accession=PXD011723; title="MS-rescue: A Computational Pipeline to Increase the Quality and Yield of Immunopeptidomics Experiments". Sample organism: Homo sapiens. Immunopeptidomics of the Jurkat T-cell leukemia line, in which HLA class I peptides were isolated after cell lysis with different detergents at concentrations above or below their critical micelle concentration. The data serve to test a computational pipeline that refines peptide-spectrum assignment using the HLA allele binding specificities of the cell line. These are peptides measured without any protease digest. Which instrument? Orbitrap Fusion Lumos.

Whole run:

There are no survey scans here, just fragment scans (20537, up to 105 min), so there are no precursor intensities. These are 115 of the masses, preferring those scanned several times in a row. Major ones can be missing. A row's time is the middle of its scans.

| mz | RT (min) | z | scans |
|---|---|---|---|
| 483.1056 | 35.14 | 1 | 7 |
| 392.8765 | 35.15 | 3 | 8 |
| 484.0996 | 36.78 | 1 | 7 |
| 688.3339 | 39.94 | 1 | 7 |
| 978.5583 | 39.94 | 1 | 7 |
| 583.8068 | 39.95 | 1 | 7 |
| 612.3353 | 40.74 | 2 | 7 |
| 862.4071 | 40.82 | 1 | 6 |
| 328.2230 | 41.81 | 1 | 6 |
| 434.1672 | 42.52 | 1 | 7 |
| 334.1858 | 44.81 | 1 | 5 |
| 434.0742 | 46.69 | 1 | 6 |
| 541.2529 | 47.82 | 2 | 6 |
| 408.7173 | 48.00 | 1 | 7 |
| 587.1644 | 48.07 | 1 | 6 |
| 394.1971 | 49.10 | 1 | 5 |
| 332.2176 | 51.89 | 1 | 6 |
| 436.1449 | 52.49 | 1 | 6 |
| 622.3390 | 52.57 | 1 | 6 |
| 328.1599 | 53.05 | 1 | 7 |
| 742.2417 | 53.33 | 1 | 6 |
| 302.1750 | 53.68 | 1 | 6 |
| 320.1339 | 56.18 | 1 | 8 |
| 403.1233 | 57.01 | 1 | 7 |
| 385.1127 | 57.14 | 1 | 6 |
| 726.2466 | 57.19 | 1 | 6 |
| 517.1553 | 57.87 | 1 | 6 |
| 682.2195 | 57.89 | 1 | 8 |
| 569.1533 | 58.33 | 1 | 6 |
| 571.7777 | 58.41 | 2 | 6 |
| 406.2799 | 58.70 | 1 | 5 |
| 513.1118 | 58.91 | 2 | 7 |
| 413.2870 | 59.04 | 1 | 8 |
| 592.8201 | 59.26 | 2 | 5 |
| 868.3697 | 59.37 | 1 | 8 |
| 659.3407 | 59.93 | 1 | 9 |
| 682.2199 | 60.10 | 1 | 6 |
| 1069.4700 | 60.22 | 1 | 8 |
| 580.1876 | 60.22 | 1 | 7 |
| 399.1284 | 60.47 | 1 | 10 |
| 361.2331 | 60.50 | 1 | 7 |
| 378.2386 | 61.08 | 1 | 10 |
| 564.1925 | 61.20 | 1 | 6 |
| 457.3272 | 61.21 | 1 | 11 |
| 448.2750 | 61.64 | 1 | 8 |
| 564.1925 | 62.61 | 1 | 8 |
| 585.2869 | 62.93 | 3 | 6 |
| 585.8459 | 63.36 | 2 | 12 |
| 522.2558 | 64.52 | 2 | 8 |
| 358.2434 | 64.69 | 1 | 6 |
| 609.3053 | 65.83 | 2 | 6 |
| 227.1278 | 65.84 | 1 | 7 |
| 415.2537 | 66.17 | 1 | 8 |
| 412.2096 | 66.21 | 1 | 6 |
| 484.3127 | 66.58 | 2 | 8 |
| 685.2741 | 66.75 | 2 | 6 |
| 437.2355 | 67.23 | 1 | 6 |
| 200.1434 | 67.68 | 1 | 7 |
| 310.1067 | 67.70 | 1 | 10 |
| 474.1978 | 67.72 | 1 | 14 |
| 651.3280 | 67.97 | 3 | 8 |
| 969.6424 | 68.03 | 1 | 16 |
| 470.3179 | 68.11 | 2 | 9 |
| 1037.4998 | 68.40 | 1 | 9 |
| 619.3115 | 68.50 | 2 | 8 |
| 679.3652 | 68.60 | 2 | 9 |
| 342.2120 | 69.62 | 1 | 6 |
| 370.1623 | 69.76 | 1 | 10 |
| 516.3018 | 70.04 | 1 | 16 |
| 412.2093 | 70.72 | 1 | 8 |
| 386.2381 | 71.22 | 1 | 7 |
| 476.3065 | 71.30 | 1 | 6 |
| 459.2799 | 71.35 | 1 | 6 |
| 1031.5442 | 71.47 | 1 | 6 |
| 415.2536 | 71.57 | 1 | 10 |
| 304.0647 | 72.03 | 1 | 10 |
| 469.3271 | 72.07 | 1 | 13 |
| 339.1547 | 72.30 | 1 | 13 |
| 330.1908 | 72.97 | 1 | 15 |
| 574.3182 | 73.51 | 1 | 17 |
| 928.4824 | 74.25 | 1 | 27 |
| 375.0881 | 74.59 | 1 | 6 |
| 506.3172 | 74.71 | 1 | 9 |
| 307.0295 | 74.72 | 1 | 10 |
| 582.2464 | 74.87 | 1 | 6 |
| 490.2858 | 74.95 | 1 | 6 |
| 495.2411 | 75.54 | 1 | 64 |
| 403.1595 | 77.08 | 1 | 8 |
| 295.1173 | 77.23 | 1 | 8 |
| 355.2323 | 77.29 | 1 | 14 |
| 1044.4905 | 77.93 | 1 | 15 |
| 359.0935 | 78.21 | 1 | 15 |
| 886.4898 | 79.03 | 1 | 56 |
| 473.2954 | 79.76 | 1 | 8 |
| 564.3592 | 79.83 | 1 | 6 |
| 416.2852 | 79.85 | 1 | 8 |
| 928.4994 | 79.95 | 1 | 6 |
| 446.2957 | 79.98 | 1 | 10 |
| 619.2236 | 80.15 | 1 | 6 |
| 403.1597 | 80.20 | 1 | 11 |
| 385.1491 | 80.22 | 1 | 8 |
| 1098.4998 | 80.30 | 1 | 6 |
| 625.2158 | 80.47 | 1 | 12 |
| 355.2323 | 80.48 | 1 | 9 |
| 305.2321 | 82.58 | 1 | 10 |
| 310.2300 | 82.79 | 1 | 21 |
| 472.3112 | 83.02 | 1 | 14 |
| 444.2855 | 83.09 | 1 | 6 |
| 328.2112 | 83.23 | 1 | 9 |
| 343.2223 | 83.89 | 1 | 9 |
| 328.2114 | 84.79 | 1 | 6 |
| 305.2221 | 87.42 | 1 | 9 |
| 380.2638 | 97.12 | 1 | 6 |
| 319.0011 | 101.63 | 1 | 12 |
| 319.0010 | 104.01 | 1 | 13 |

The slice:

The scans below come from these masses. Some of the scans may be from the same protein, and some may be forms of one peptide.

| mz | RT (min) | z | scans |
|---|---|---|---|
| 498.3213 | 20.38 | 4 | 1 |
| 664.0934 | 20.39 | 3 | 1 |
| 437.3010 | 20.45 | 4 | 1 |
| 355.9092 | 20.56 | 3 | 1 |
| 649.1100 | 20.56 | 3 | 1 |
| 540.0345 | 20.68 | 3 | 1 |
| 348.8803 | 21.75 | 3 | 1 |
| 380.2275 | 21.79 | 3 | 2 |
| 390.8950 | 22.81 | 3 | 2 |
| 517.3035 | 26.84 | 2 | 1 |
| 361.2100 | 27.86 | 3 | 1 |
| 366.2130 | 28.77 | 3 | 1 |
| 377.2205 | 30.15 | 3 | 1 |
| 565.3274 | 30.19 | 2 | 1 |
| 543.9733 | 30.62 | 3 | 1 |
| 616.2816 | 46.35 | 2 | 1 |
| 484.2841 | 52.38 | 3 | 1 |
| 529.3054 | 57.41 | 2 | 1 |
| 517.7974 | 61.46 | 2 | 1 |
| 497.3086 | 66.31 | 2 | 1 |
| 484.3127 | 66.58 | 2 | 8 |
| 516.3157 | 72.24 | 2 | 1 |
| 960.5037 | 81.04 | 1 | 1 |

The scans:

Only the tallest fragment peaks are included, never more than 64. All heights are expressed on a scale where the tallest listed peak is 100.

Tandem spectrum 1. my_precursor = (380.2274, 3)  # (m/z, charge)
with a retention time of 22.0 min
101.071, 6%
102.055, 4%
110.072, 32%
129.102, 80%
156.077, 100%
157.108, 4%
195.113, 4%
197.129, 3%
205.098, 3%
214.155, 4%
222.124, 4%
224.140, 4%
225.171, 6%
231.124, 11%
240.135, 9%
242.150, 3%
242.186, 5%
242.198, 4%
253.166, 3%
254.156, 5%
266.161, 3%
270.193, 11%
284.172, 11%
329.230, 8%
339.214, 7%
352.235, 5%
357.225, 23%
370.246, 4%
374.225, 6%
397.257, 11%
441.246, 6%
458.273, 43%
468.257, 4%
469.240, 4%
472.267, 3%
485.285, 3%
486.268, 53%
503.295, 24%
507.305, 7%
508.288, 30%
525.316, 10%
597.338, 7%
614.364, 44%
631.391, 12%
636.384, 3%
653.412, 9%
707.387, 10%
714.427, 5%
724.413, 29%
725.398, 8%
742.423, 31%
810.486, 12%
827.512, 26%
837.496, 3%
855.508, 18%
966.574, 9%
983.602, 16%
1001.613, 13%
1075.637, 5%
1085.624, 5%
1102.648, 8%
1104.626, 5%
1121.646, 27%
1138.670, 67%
Shortlist:
#1 RLSEKQLKH: high
Source protein: Protein Spindly (SPDL1, Q96EA4)
Marked peaks: y1+ at 156.077, y2+ at 284.172, y3+ at 397.257, y4+ at 525.316, y5+ at 653.412, b2+ at 270.193, b3+ at 357.225, b4+ at 486.268, b5+ at 614.364, b6+ at 742.423, b7+ at 855.508, b8+ at 983.602, y2-H2O+ at 266.161, y4-H2O+ at 507.305, y4-NH3+ at 508.288, y5-NH3+ at 636.384, b2-NH3+ at 253.166, b3-H2O+ at 339.214, b4-H2O+ at 468.257, b4-NH3+ at 469.240, b5-NH3+ at 597.338, b6-H2O+ at 724.413, b6-NH3+ at 725.398, b7-H2O+ at 837.496, b8-NH3+ at 966.574, a2+ at 242.198, a3+ at 329.230, a4+ at 458.273, a6+ at 714.427, a7+ at 827.512, precursor-H2O+++ at 374.225, precursor+ at 1138.670, QL-CO internal at 214.155, QL internal at 242.150, LK internal at 242.186, KQL internal at 370.246, imm Q at 101.071, imm E at 102.055, imm H at 110.072

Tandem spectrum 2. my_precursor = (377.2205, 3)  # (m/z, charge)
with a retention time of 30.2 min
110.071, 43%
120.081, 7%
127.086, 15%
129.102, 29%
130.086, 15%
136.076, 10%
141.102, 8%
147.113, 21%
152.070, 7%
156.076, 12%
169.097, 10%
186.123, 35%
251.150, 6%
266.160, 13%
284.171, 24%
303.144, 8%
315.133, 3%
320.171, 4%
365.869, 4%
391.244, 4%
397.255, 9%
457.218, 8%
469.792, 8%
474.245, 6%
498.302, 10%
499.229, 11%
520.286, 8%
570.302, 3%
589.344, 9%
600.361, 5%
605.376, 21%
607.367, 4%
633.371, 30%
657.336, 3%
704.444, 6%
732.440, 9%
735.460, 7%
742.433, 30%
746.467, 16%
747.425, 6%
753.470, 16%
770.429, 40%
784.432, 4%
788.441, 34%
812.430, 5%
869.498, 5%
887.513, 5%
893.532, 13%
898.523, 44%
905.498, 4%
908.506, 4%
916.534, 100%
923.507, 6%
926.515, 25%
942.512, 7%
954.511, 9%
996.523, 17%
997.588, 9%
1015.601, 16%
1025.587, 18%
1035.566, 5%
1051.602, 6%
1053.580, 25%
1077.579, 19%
Shortlist:
#1 NVYRVTIHK: high
Source protein: Pre-mRNA-processing-splicing factor 8 (PRPF8, Q6P2Q9)
Marked peaks: y1+ at 147.113, y2+ at 284.171, y3+ at 397.255, y4+ at 498.302, y6+ at 753.470, y7+ at 916.534, y8+ at 1015.601, y1-H2O+ at 129.102, y1-NH3+ at 130.086, y2-H2O+ at 266.160, y6-H2O+ at 735.460, y7-H2O+ at 898.523, y8-H2O+ at 997.588, a2+ at 186.123, YRVT internal at 520.286, imm H at 110.071, imm Y at 136.076

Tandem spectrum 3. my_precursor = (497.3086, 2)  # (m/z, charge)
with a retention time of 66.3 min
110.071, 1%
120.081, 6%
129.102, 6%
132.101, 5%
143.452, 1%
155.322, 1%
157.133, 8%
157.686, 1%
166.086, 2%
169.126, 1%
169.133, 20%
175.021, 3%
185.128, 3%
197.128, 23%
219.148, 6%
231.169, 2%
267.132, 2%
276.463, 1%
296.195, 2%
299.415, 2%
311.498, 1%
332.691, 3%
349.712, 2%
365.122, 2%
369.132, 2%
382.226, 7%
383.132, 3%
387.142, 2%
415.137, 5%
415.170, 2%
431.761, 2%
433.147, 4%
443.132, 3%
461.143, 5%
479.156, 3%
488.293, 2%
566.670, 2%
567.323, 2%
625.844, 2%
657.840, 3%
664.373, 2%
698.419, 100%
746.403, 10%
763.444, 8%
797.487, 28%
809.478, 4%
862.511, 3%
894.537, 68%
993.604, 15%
Shortlist:
#1 VPVPRVDVL: high
Source protein: Phosphoribosylformylglycinamidine synthase (PFAS, O15067)
Marked peaks: y1+ at 132.101, y2+ at 231.169, y6+ at 698.419, y6++ at 349.712, y7+ at 797.487, y8+ at 894.537, b2+ at 197.128, b3+ at 296.195, b7+ at 763.444, b7++ at 382.226, b8+ at 862.511, b8++ at 431.761, a2+ at 169.133, precursor+ at 993.604, PRVDV internal at 567.323, PVPRVD internal at 664.373

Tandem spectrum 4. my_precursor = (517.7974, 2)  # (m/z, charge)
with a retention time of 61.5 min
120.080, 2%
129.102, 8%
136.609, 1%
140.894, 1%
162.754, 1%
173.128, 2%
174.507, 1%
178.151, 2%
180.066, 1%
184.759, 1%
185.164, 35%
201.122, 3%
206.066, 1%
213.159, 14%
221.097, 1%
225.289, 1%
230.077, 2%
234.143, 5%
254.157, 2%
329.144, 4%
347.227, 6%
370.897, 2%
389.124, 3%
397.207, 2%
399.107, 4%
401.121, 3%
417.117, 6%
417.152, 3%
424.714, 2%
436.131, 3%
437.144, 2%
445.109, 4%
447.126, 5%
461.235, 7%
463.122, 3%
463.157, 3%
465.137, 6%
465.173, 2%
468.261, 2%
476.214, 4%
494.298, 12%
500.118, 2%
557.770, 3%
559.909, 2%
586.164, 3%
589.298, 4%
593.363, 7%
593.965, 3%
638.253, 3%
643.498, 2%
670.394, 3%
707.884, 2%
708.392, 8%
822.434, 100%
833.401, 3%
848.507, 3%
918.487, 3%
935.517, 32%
Shortlist:
#1 VLNDVFLSK: high
Source protein: Transmembrane protein 131-like (TMEM131L, A2VDJ0)
Marked peaks: y2+ at 234.143, y3+ at 347.227, y4+ at 494.298, y5+ at 593.363, y6+ at 708.392, y7+ at 822.434, y8+ at 935.517, y8++ at 468.261, b2+ at 213.159, y1-H2O+ at 129.102, y8-NH3+ at 918.487, a2+ at 185.164, LS-CO internal at 173.128, LS internal at 201.122, ND internal at 230.077, NDV internal at 329.144, NDVF internal at 476.214, imm F at 120.080

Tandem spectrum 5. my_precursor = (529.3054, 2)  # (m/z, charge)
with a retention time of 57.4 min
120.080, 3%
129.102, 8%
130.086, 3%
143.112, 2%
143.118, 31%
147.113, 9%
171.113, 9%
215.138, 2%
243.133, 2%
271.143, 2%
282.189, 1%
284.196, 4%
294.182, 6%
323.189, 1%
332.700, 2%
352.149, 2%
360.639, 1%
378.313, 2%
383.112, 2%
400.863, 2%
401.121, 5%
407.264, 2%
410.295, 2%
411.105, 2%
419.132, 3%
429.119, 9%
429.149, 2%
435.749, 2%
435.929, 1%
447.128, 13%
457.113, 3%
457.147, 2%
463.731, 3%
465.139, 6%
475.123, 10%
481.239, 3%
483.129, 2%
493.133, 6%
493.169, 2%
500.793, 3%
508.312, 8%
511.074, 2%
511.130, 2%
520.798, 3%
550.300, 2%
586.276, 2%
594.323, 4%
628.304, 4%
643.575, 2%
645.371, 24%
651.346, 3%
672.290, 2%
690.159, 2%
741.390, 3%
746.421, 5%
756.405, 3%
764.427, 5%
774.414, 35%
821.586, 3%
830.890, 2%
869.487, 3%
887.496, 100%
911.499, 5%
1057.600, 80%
Shortlist:
#1 GILEHTLFK: high
Source protein: Pre-mRNA-processing-splicing factor 8 (PRPF8, Q6P2Q9)
Marked peaks: y1+ at 147.113, y2+ at 294.182, y3+ at 407.264, y4+ at 508.312, y5+ at 645.371, y5++ at 323.189, y6+ at 774.414, y7+ at 887.496, y8++ at 500.793, b2+ at 171.113, b3+ at 284.196, b5+ at 550.300, b6+ at 651.346, b7+ at 764.427, b8+ at 911.499, y1-H2O+ at 129.102, y1-NH3+ at 130.086, y6-H2O+ at 756.405, y7-H2O+ at 869.487, b7-H2O+ at 746.421, a2+ at 143.118, precursor+ at 1057.600, TL internal at 215.138, LE internal at 243.133, LEHT internal at 481.239, imm F at 120.080

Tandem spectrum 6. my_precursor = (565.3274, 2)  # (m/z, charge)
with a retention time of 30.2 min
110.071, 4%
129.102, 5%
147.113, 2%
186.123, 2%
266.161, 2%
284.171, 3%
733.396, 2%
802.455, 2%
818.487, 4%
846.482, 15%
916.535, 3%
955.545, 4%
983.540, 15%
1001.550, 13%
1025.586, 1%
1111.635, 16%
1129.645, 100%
The same neutral mass as scan 2, in a different charge state and at about the same time. The peaks in common include scan 2's y1+, y2+ and y7+.
Shortlist:
#1 NVYRVTIHK: high
Source protein: Pre-mRNA-processing-splicing factor 8 (PRPF8, Q6P2Q9)
Marked peaks: y1+ at 147.113, y2+ at 284.171, y7+ at 916.535, b6+ at 733.396, b7+ at 846.482, b8+ at 983.540, y1-H2O+ at 129.102, y2-H2O+ at 266.161, a2+ at 186.123, a7+ at 818.487, a8+ at 955.545, precursor+ at 1129.645, imm H at 110.071

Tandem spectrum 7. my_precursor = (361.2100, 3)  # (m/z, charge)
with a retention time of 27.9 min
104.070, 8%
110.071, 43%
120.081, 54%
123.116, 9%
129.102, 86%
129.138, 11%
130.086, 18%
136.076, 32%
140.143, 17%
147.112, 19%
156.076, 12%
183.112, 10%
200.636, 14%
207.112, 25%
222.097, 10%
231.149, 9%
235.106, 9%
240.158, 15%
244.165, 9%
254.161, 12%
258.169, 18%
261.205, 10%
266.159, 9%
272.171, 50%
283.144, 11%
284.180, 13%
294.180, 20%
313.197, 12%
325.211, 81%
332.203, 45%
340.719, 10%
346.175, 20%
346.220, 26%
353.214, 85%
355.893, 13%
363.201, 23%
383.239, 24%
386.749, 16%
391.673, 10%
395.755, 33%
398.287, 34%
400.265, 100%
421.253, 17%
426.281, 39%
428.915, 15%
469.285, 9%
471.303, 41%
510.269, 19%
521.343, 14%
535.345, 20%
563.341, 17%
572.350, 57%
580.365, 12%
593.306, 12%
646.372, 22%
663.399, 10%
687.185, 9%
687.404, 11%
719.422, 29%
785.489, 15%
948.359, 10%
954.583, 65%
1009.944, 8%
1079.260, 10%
Shortlist:
#1 KAYFTAPRK: high
Source protein: General transcription factor 3C polypeptide 2 (GTF3C2, Q8WUA4)
Marked peaks: y1+ at 147.112, y3+ at 400.265, y3++ at 200.636, y4+ at 471.303, y5+ at 572.350, y6+ at 719.422, b3+ at 363.201, b4+ at 510.269, y1-H2O+ at 129.102, y1-NH3+ at 130.086, y3-NH3+ at 383.239, b2-NH3+ at 183.112, b3-NH3+ at 346.175, b5-H2O+ at 593.306, imm F at 120.081, imm Y at 136.076

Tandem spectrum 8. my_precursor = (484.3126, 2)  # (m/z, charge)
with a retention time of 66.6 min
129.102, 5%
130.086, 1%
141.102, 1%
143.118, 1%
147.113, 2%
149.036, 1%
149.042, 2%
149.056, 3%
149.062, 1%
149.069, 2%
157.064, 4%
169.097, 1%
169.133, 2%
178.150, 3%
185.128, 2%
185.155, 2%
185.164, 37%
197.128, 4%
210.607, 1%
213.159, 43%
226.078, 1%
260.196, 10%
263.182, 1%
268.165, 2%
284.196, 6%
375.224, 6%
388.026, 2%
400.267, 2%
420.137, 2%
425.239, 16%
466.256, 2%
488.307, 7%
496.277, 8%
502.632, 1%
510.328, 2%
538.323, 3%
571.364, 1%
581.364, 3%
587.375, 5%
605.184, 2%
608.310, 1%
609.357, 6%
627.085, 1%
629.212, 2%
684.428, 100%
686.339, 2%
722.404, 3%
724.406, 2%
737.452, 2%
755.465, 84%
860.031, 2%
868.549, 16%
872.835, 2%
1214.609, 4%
Shortlist:
#1 VLAPVIDLK: high
Source protein: Splicing factor 45 (RBM17, Q96I25)
Marked peaks: y1+ at 147.113, y2+ at 260.196, y3+ at 375.224, y4+ at 488.307, y5+ at 587.375, y6+ at 684.428, y7+ at 755.465, y8+ at 868.549, b2+ at 213.159, b3+ at 284.196, y1-H2O+ at 129.102, y1-NH3+ at 130.086, y7-H2O+ at 737.452, a2+ at 185.164, AP-CO internal at 141.102, AP internal at 169.097, PV-CO internal at 169.133, LA internal at 185.128, PV internal at 197.128, APV internal at 268.165, PVID internal at 425.239, PVIDL internal at 538.323

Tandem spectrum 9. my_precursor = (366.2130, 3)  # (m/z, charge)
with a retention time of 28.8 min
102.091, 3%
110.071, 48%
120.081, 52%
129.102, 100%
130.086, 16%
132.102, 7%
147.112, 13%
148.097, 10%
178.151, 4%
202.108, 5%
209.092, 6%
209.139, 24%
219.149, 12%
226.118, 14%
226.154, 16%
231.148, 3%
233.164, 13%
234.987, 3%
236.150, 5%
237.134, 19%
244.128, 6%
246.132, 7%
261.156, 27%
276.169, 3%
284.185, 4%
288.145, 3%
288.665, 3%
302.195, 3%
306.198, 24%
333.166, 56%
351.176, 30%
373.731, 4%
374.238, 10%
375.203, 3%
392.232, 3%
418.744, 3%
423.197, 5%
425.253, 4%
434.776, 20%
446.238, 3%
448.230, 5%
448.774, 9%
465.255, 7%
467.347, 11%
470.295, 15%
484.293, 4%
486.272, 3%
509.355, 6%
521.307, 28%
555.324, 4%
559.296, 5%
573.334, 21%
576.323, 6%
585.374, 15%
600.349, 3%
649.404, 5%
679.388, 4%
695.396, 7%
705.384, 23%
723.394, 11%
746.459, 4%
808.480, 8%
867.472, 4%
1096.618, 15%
Shortlist:
#1 HVNPKFLNK: high
Source protein: Pre-mRNA cleavage complex 2 protein Pcf11 (PCF11, O94913)
Marked peaks: y1+ at 147.112, y2+ at 261.156, y3+ at 374.238, y4+ at 521.307, y5+ at 649.404, y6+ at 746.459, y6++ at 373.731, b2+ at 237.134, b3+ at 351.176, b4+ at 448.230, b5+ at 576.323, b5++ at 288.665, b6+ at 723.394, b7++ at 418.744, y1-H2O+ at 129.102, y1-NH3+ at 130.086, y2-NH3+ at 244.128, b3-H2O+ at 333.166, b5-NH3+ at 559.296, b6-H2O+ at 705.384, a2+ at 209.139, a6+ at 695.396, precursor+ at 1096.618, PK internal at 226.154, KF internal at 276.169, FLN internal at 375.203, PKFLN internal at 600.349, imm H at 110.071, imm F at 120.081

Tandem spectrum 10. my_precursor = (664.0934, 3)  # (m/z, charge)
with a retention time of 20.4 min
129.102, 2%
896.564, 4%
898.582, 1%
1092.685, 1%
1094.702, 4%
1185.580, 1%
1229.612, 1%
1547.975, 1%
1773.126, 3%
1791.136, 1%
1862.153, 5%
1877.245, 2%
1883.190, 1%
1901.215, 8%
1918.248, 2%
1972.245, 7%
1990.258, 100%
Shortlist:
#1 KAGGTKPKKPVGAAKKPKKA: fairly high
Source protein: Histone H1.2 (H1-2, P16403)
Marked peaks: y9+ at 898.582, y11+ at 1094.702, y18+ at 1791.136, y19+ at 1862.153, b9+ at 896.564, b11+ at 1092.685, b16+ at 1547.975, b18+ at 1773.126, b19+ at 1901.215, b19-H2O+ at 1883.190, precursor+ at 1990.258

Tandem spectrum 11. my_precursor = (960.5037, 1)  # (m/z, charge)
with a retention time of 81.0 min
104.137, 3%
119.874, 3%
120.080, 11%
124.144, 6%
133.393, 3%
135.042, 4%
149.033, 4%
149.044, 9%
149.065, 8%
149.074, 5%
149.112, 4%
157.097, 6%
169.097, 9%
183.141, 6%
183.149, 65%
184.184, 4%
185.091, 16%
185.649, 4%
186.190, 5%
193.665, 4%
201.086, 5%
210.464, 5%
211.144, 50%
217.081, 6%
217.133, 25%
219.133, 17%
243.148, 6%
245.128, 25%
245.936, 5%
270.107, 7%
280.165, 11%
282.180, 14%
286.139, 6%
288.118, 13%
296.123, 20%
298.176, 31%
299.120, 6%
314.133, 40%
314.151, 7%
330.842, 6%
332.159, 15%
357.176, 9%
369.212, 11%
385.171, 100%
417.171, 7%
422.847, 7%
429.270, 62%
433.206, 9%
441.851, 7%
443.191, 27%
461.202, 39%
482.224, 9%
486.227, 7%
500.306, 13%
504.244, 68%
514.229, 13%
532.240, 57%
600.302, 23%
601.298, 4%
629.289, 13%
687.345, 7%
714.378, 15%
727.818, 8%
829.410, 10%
Shortlist:
#1 FPSEAPISL: high
Source protein: Transmembrane protein 131-like (TMEM131L, A2VDJ0)
Marked peaks: y2+ at 219.133, y4+ at 429.270, y5+ at 500.306, b2+ at 245.128, b3+ at 332.159, b4+ at 461.202, b5+ at 532.240, b6+ at 629.289, b8+ at 829.410, b4-H2O+ at 443.191, b5-H2O+ at 514.229, a2+ at 217.133, a4+ at 433.206, a5+ at 504.244, a6+ at 601.298, SEA-H2O internal at 270.107, PIS-H2O internal at 280.165, API internal at 282.180, SEA internal at 288.118, PSE-H2O internal at 296.123, PIS internal at 298.176, PSE internal at 314.133, APIS internal at 369.212, PSEA internal at 385.171, PSEAP internal at 482.224, imm F at 120.080

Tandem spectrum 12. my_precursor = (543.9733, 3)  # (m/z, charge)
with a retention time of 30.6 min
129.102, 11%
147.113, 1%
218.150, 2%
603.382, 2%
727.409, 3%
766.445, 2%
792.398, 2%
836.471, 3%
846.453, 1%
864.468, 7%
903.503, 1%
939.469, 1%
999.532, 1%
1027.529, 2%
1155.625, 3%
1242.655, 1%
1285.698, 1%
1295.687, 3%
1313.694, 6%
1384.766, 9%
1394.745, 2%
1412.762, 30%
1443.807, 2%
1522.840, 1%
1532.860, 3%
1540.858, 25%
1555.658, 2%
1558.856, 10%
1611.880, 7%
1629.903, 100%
Shortlist:
#1 PSARTLTHYKSAVKA: high
Source protein: Asparagine synthetase [glutamine-hydrolyzing] (ASNS, P08243)
Marked peaks: y2+ at 218.150, y6+ at 603.382, y7+ at 766.445, y8+ at 903.503, y14+ at 1532.860, b7+ at 727.409, b8+ at 864.468, b9+ at 1027.529, b10+ at 1155.625, b11+ at 1242.655, b12+ at 1313.694, b13+ at 1412.762, b14+ at 1540.858, b8-H2O+ at 846.453, b12-H2O+ at 1295.687, b13-H2O+ at 1394.745, b14-H2O+ at 1522.840, a8+ at 836.471, a9+ at 999.532, a12+ at 1285.698, a13+ at 1384.766, precursor+ at 1629.903

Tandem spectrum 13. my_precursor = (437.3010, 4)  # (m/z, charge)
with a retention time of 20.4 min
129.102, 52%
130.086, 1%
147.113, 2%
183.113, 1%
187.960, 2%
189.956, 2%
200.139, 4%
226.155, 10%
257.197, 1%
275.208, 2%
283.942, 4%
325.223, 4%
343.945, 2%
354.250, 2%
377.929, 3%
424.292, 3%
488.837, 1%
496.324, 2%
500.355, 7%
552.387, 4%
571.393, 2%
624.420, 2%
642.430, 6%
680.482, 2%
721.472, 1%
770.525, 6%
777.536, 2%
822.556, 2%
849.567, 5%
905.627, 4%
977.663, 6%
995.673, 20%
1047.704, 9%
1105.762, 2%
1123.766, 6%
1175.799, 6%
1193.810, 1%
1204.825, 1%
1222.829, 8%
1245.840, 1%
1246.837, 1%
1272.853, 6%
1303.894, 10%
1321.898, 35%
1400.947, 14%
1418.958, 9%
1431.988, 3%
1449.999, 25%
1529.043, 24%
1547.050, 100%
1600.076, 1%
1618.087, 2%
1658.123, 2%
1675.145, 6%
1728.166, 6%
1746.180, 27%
Shortlist:
#1 AKPKVVKPKKAAPKKK: high
Source protein: Histone H1.2 (H1-2, P16403)
Marked peaks: y1+ at 147.113, y2+ at 275.208, y4+ at 500.355, y5+ at 571.393, y6+ at 642.430, y7+ at 770.525, y9+ at 995.673, y10+ at 1123.766, y11+ at 1222.829, y12+ at 1321.898, y13+ at 1449.999, y14+ at 1547.050, y15+ at 1675.145, b2+ at 200.139, b9++ at 488.837, b11+ at 1175.799, b12+ at 1246.837, b15+ at 1600.076, y1-H2O+ at 129.102, y1-NH3+ at 130.086, y2-H2O+ at 257.197, y15-NH3+ at 1658.123, b2-NH3+ at 183.113, precursor+ at 1746.180, KP internal at 226.155, PKV internal at 325.223, KPK internal at 354.250, PKVV internal at 424.292, PKKAA internal at 496.324, PKVVK internal at 552.387

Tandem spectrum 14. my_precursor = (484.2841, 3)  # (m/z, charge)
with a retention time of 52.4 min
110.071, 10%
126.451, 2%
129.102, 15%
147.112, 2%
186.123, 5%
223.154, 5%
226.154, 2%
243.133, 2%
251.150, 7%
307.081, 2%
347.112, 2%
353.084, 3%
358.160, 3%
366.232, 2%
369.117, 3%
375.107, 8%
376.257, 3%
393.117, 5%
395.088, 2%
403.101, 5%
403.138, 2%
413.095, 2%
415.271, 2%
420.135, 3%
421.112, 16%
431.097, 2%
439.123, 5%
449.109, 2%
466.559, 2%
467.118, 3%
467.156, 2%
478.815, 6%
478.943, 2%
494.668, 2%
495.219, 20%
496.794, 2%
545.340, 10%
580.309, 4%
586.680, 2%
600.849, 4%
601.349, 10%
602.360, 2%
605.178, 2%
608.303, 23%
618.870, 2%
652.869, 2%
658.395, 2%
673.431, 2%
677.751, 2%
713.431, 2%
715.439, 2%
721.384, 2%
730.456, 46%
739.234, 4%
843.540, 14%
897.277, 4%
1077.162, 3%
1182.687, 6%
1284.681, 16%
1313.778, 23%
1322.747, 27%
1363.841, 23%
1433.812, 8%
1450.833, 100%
Shortlist:
#1 HLEDILGKLREK: high
Source protein: SUN domain-containing protein 1 (SUN1, O94901)
Marked peaks: y1+ at 147.112, y4+ at 545.340, y5+ at 673.431, y6+ at 730.456, y7+ at 843.540, y8++ at 478.815, y10++ at 600.849, y11+ at 1313.778, b2+ at 251.150, b4+ at 495.219, b5+ at 608.303, b6+ at 721.384, b11++ at 652.869, y1-H2O+ at 129.102, y6-NH3+ at 713.431, y10-H2O+ at 1182.687, a2+ at 223.154, a5+ at 580.309, precursor+ at 1450.833, LED internal at 358.160, imm H at 110.071

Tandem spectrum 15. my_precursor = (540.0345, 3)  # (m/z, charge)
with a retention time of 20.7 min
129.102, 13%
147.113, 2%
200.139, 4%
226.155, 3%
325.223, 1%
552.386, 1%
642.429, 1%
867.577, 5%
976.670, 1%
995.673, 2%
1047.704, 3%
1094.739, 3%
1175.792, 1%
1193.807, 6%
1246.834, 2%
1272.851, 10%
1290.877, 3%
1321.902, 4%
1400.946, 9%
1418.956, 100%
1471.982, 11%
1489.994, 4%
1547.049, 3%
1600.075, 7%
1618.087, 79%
Compared with scan 13, the neutral mass is about 128.09 Da lighter. Recurring here: scan 13's b2+, b11+, b12+ and y1+. Moved by the same mass: scan 13's b15+ to 1471.982 (b14+ here), y7+ to 642.429 (y6+ here), y9+ to 867.577 (y8+ here), y10+ to 995.673 (y9+ here), y11+ to 1094.739 (y10+ here).
Shortlist:
#1 AKPKVVKPKKAAPKK: high
Source protein: Histone H1.2 (H1-2, P16403)
Marked peaks: y1+ at 147.113, y6+ at 642.429, y8+ at 867.577, y9+ at 995.673, y10+ at 1094.739, y11+ at 1193.807, y12+ at 1321.902, y13+ at 1418.956, y14+ at 1547.049, b2+ at 200.139, b9+ at 976.670, b11+ at 1175.792, b12+ at 1246.834, b14+ at 1471.982, y1-H2O+ at 129.102, precursor+ at 1618.087, KP internal at 226.155, PKV internal at 325.223, PKVVK internal at 552.386

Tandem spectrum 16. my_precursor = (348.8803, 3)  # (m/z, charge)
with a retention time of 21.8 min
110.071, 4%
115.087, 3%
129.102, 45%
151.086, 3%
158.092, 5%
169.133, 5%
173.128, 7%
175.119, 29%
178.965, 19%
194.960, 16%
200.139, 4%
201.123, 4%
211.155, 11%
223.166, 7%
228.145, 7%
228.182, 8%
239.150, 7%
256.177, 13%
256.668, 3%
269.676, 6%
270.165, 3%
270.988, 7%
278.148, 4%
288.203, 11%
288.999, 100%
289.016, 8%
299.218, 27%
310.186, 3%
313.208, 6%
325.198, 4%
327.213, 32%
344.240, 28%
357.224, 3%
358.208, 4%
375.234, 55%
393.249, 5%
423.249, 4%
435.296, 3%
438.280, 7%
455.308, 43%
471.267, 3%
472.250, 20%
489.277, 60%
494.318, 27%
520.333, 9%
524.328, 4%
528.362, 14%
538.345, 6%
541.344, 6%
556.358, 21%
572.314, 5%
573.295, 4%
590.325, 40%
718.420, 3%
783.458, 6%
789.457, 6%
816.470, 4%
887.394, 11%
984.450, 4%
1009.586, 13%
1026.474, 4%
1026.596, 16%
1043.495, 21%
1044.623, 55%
Shortlist:
#1 RVAKTNSLR: high
Source protein: Borealin (CDCA8, Q53HL2)
Marked peaks: y1+ at 175.119, y2+ at 288.203, y3+ at 375.234, y4+ at 489.277, y5+ at 590.325, y6+ at 718.420, y7+ at 789.457, b2+ at 256.177, b3+ at 327.213, b4+ at 455.308, b5+ at 556.358, y1-NH3+ at 158.092, y3-H2O+ at 357.224, y3-NH3+ at 358.208, y4-H2O+ at 471.267, y4-NH3+ at 472.250, y5-H2O+ at 572.314, y5-NH3+ at 573.295, b2-NH3+ at 239.150, b3-NH3+ at 310.186, b4-NH3+ at 438.280, b5-H2O+ at 538.345, b5-H2O++ at 269.676, b5-NH3++ at 270.165, a2+ at 228.182, a3+ at 299.218, a5+ at 528.362, precursor+ at 1044.623, SL-CO internal at 173.128, AK internal at 200.139, SL internal at 201.123

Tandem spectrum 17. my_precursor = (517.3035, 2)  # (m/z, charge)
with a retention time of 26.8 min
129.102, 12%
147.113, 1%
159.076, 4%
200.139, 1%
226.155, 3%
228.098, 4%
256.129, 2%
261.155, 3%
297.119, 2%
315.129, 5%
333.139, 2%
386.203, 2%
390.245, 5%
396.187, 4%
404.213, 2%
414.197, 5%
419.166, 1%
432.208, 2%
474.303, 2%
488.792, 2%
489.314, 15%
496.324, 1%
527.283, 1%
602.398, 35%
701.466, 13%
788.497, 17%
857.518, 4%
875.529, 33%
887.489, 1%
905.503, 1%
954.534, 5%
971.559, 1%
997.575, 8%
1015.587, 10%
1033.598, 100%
Shortlist:
#1 GTSSVIVSRK: high
Source protein: F-box/WD repeat-containing protein 11 (FBXW11, Q9UKB1)
Marked peaks: y1+ at 147.113, y3+ at 390.245, y4+ at 489.314, y5+ at 602.398, y6+ at 701.466, y7+ at 788.497, y8+ at 875.529, y9++ at 488.792, b2+ at 159.076, b4+ at 333.139, b5+ at 432.208, b9+ at 887.489, y1-H2O+ at 129.102, y8-H2O+ at 857.518, b3-H2O+ at 228.098, b4-H2O+ at 315.129, b5-H2O+ at 414.197, b6-H2O+ at 527.283, a5+ at 404.213, precursor+ at 1033.598

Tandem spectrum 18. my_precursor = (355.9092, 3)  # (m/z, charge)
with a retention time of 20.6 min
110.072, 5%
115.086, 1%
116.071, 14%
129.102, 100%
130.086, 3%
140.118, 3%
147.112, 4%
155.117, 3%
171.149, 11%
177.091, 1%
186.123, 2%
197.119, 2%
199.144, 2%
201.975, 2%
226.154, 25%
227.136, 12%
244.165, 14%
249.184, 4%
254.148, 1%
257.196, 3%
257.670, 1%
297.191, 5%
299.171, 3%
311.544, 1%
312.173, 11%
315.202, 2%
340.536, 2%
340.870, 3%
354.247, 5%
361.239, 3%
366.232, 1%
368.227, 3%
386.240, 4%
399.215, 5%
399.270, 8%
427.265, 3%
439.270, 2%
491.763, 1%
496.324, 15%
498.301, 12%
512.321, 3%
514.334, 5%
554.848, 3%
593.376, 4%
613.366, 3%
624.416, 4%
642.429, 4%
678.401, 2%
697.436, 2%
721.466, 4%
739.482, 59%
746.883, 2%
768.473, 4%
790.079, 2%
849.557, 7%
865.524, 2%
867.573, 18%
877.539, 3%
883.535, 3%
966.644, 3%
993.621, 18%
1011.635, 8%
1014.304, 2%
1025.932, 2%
Shortlist:
#1 VVKPKKAAPK: high
Source protein: Histone H1.2 (H1-2, P16403)
Marked peaks: y1+ at 147.112, y2+ at 244.165, y3+ at 315.202, y4+ at 386.240, y5+ at 514.334, y5++ at 257.670, y6+ at 642.429, y7+ at 739.482, y8+ at 867.573, y9+ at 966.644, b2+ at 199.144, y1-H2O+ at 129.102, y1-NH3+ at 130.086, y2-H2O+ at 226.154, y2-NH3+ at 227.136, y3-H2O+ at 297.191, y4-H2O+ at 368.227, b3-H2O++ at 155.117, a2+ at 171.149, KPK internal at 354.247, KKAA internal at 399.270, PKKAA internal at 496.324, PKKAAP internal at 593.376

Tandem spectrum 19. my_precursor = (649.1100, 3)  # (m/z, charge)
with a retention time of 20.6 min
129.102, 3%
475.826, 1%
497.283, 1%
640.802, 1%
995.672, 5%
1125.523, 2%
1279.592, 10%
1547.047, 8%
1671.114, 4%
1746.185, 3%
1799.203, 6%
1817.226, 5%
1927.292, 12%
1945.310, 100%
Relative to scan 13, this peptide measures about 199.13 Da heavier. The peaks in common include scan 13's y9+ and y14+. Moved by the same mass: scan 13's b15+ to 1799.203 (b17+ here).
Shortlist:
#1 KAAKPKVVKPKKAAPKKK: fairly high
Source protein: Histone H1.2 (H1-2, P16403)
Marked peaks: y9+ at 995.672, y14+ at 1547.047, y16+ at 1746.185, y17+ at 1817.226, b9++ at 475.826, b16+ at 1671.114, b17+ at 1799.203, y1-H2O+ at 129.102, precursor+ at 1945.310

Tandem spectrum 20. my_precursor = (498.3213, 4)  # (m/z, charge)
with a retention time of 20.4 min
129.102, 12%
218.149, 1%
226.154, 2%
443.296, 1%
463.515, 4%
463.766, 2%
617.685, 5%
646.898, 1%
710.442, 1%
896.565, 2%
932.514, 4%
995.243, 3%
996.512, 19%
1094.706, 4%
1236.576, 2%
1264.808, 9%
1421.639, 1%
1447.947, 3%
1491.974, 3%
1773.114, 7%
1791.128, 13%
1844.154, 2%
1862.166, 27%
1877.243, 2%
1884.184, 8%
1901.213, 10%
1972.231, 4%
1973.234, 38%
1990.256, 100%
The same neutral mass as scan 10, at another charge and at about the same time. Shared peaks include that scan's b9+, b18+, b19+, y11+, y18+ and y19+.
Shortlist:
#1 KAGGTKPKKPVGAAKKPKKA: fairly high
Source protein: Histone H1.2 (H1-2, P16403)
Marked peaks: y2+ at 218.149, y4+ at 443.296, y11+ at 1094.706, y14+ at 1447.947, y18+ at 1791.128, y19+ at 1862.166, b9+ at 896.565, b15++ at 710.442, b18+ at 1773.114, b19+ at 1901.213, y19-H2O+ at 1844.154, b19-NH3+ at 1884.184, precursor+ at 1990.256

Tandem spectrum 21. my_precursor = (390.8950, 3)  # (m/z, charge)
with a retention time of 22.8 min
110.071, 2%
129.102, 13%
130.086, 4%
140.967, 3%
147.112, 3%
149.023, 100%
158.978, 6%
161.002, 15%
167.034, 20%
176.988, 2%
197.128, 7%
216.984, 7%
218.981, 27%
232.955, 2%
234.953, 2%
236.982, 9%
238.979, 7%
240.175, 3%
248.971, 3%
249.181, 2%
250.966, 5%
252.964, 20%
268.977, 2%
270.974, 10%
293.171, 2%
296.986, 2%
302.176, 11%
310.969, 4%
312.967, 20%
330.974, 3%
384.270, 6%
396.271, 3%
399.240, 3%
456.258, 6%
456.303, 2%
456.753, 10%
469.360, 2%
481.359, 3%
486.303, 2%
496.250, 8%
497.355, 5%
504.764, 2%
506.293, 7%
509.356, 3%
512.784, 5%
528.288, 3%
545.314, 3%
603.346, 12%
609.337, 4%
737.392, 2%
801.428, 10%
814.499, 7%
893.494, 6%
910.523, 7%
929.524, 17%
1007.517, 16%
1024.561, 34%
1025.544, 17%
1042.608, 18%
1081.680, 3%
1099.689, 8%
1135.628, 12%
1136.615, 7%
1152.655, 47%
Shortlist:
#1 QLDRIQRNK: high
Source protein: Uracil-DNA glycosylase (UNG, P13051)
Marked peaks: y1+ at 147.112, y4+ at 545.314, y6+ at 814.499, y7+ at 929.524, y8+ at 1042.608, b7+ at 910.523, b8+ at 1024.561, b8++ at 512.784, y1-H2O+ at 129.102, y1-NH3+ at 130.086, y4-NH3+ at 528.288, y6-NH3++ at 399.240, y7-H2O++ at 456.258, y7-NH3++ at 456.753, b4-NH3+ at 496.250, b5-NH3+ at 609.337, b6-NH3+ at 737.392, b7-NH3+ at 893.494

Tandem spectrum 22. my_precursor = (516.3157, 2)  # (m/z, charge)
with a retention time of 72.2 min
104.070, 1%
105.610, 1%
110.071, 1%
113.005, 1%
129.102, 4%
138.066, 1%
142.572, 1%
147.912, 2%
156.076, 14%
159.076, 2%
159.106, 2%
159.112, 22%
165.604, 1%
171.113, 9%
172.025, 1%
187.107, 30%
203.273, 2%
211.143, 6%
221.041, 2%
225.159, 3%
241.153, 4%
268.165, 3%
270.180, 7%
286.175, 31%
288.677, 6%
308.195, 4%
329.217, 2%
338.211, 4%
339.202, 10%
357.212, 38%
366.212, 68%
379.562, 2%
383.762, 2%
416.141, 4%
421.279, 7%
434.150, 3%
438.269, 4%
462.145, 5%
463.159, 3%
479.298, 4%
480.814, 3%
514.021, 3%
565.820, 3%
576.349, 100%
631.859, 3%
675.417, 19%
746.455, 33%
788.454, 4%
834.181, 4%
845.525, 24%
Shortlist:
#1 SVVAVPLPLH: high
Source protein: Alpha-2-HS-glycoprotein (AHSG, P12763, Bos taurus), a common contaminant
Marked peaks: y1+ at 156.076, y3+ at 366.212, y4+ at 479.298, y5+ at 576.349, y5++ at 288.677, y6+ at 675.417, y6++ at 338.211, y7+ at 746.455, y8+ at 845.525, b2+ at 187.107, b3+ at 286.175, b4+ at 357.212, y1-H2O+ at 138.066, b3-H2O+ at 268.165, b4-H2O+ at 339.202, b5-H2O+ at 438.269, a2+ at 159.112, a4+ at 329.217, VA internal at 171.113, PL internal at 211.143, VVA internal at 270.180, PLP internal at 308.195, PLPL internal at 421.279, imm H at 110.071

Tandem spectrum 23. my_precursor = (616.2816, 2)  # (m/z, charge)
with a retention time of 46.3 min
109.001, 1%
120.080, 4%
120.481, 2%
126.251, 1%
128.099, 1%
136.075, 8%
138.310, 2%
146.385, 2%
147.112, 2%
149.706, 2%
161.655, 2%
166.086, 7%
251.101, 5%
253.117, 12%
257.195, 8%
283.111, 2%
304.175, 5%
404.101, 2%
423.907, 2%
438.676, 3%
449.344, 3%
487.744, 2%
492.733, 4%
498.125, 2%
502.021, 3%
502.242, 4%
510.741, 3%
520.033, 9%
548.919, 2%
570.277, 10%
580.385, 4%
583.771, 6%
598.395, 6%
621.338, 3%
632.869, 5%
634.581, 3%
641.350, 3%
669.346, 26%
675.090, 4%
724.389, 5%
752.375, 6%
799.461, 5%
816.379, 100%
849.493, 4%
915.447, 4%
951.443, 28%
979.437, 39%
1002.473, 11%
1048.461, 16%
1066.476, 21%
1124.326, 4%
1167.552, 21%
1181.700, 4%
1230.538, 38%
Shortlist:
#1 FRHEVM[Oxidation]YSF: high
Source protein: Ubiquitin carboxyl-terminal hydrolase 20 (USP20, Q9Y2K6)
Marked peaks: y1+ at 166.086, y2+ at 253.117, b2+ at 304.175, b4+ at 570.277, b5+ at 669.346, b6+ at 816.379, b7+ at 979.437, b8+ at 1066.476, b7-CH4SO+ at 915.447, b8-CH4SO+ at 1002.473, b8-H2O+ at 1048.461, a5+ at 641.350, a7+ at 951.443, YS internal at 251.101, imm F at 120.080, imm Y at 136.075

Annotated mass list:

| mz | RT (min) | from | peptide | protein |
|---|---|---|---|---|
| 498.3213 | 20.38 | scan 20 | KAGGTKPKKPVGAAKKPKKA | H1-2 |
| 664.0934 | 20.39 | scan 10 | KAGGTKPKKPVGAAKKPKKA | H1-2 |
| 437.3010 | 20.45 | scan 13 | AKPKVVKPKKAAPKKK | H1-2 |
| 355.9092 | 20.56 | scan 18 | VVKPKKAAPK | H1-2 |
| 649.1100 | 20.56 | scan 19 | KAAKPKVVKPKKAAPKKK | H1-2 |
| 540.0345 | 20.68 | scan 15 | AKPKVVKPKKAAPKK | H1-2 |
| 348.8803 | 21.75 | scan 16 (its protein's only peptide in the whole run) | RVAKTNSLR | CDCA8 (rests on one peptide) |
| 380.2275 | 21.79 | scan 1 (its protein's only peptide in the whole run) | RLSEKQLKH | SPDL1 (rests on one peptide) |
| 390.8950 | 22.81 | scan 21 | QLDRIQRNK | UNG |
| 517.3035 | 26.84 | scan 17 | GTSSVIVSRK | FBXW11 |
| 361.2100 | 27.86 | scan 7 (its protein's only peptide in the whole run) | KAYFTAPRK | GTF3C2 (rests on one peptide) |
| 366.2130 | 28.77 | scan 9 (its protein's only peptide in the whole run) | HVNPKFLNK | PCF11 (rests on one peptide) |
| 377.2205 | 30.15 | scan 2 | NVYRVTIHK | PRPF8 |
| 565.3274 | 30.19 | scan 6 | NVYRVTIHK | PRPF8 |
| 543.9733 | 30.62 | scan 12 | PSARTLTHYKSAVKA | ASNS |
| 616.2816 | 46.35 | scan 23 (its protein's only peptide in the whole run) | FRHEVM[Oxidation]YSF | USP20 (rests on one peptide) |
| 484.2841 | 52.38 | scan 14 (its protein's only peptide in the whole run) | HLEDILGKLREK | SUN1 (rests on one peptide) |
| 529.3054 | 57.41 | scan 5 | GILEHTLFK | PRPF8 |
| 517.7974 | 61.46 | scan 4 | VLNDVFLSK | TMEM131L |
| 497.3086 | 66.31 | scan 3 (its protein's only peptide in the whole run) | VPVPRVDVL | PFAS (rests on one peptide) |
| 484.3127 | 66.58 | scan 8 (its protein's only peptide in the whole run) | VLAPVIDLK | RBM17 (rests on one peptide) |
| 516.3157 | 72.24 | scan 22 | SVVAVPLPLH | AHSG of Bos taurus, a contaminant |
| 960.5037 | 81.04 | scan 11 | FPSEAPISL | TMEM131L |

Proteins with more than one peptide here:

- Scans 2, 5 and 6: 2 peptides of Pre-mRNA-processing-splicing factor 8 (PRPF8, Q6P2Q9). These scans cover residues 1483-1491 and 1784-1792 of its 2335 residues.
- Scans 4 and 11: 2 peptides of Transmembrane protein 131-like (TMEM131L, A2VDJ0). These scans cover residues 421-429 and 1356-1364 of its 1609 residues.
- Scans 10, 13, 15, 18, 19 and 20: 5 peptides of Histone H1.2 (H1-2, P16403). These scans cover residues 122-141 and 196-213 of its 213 residues.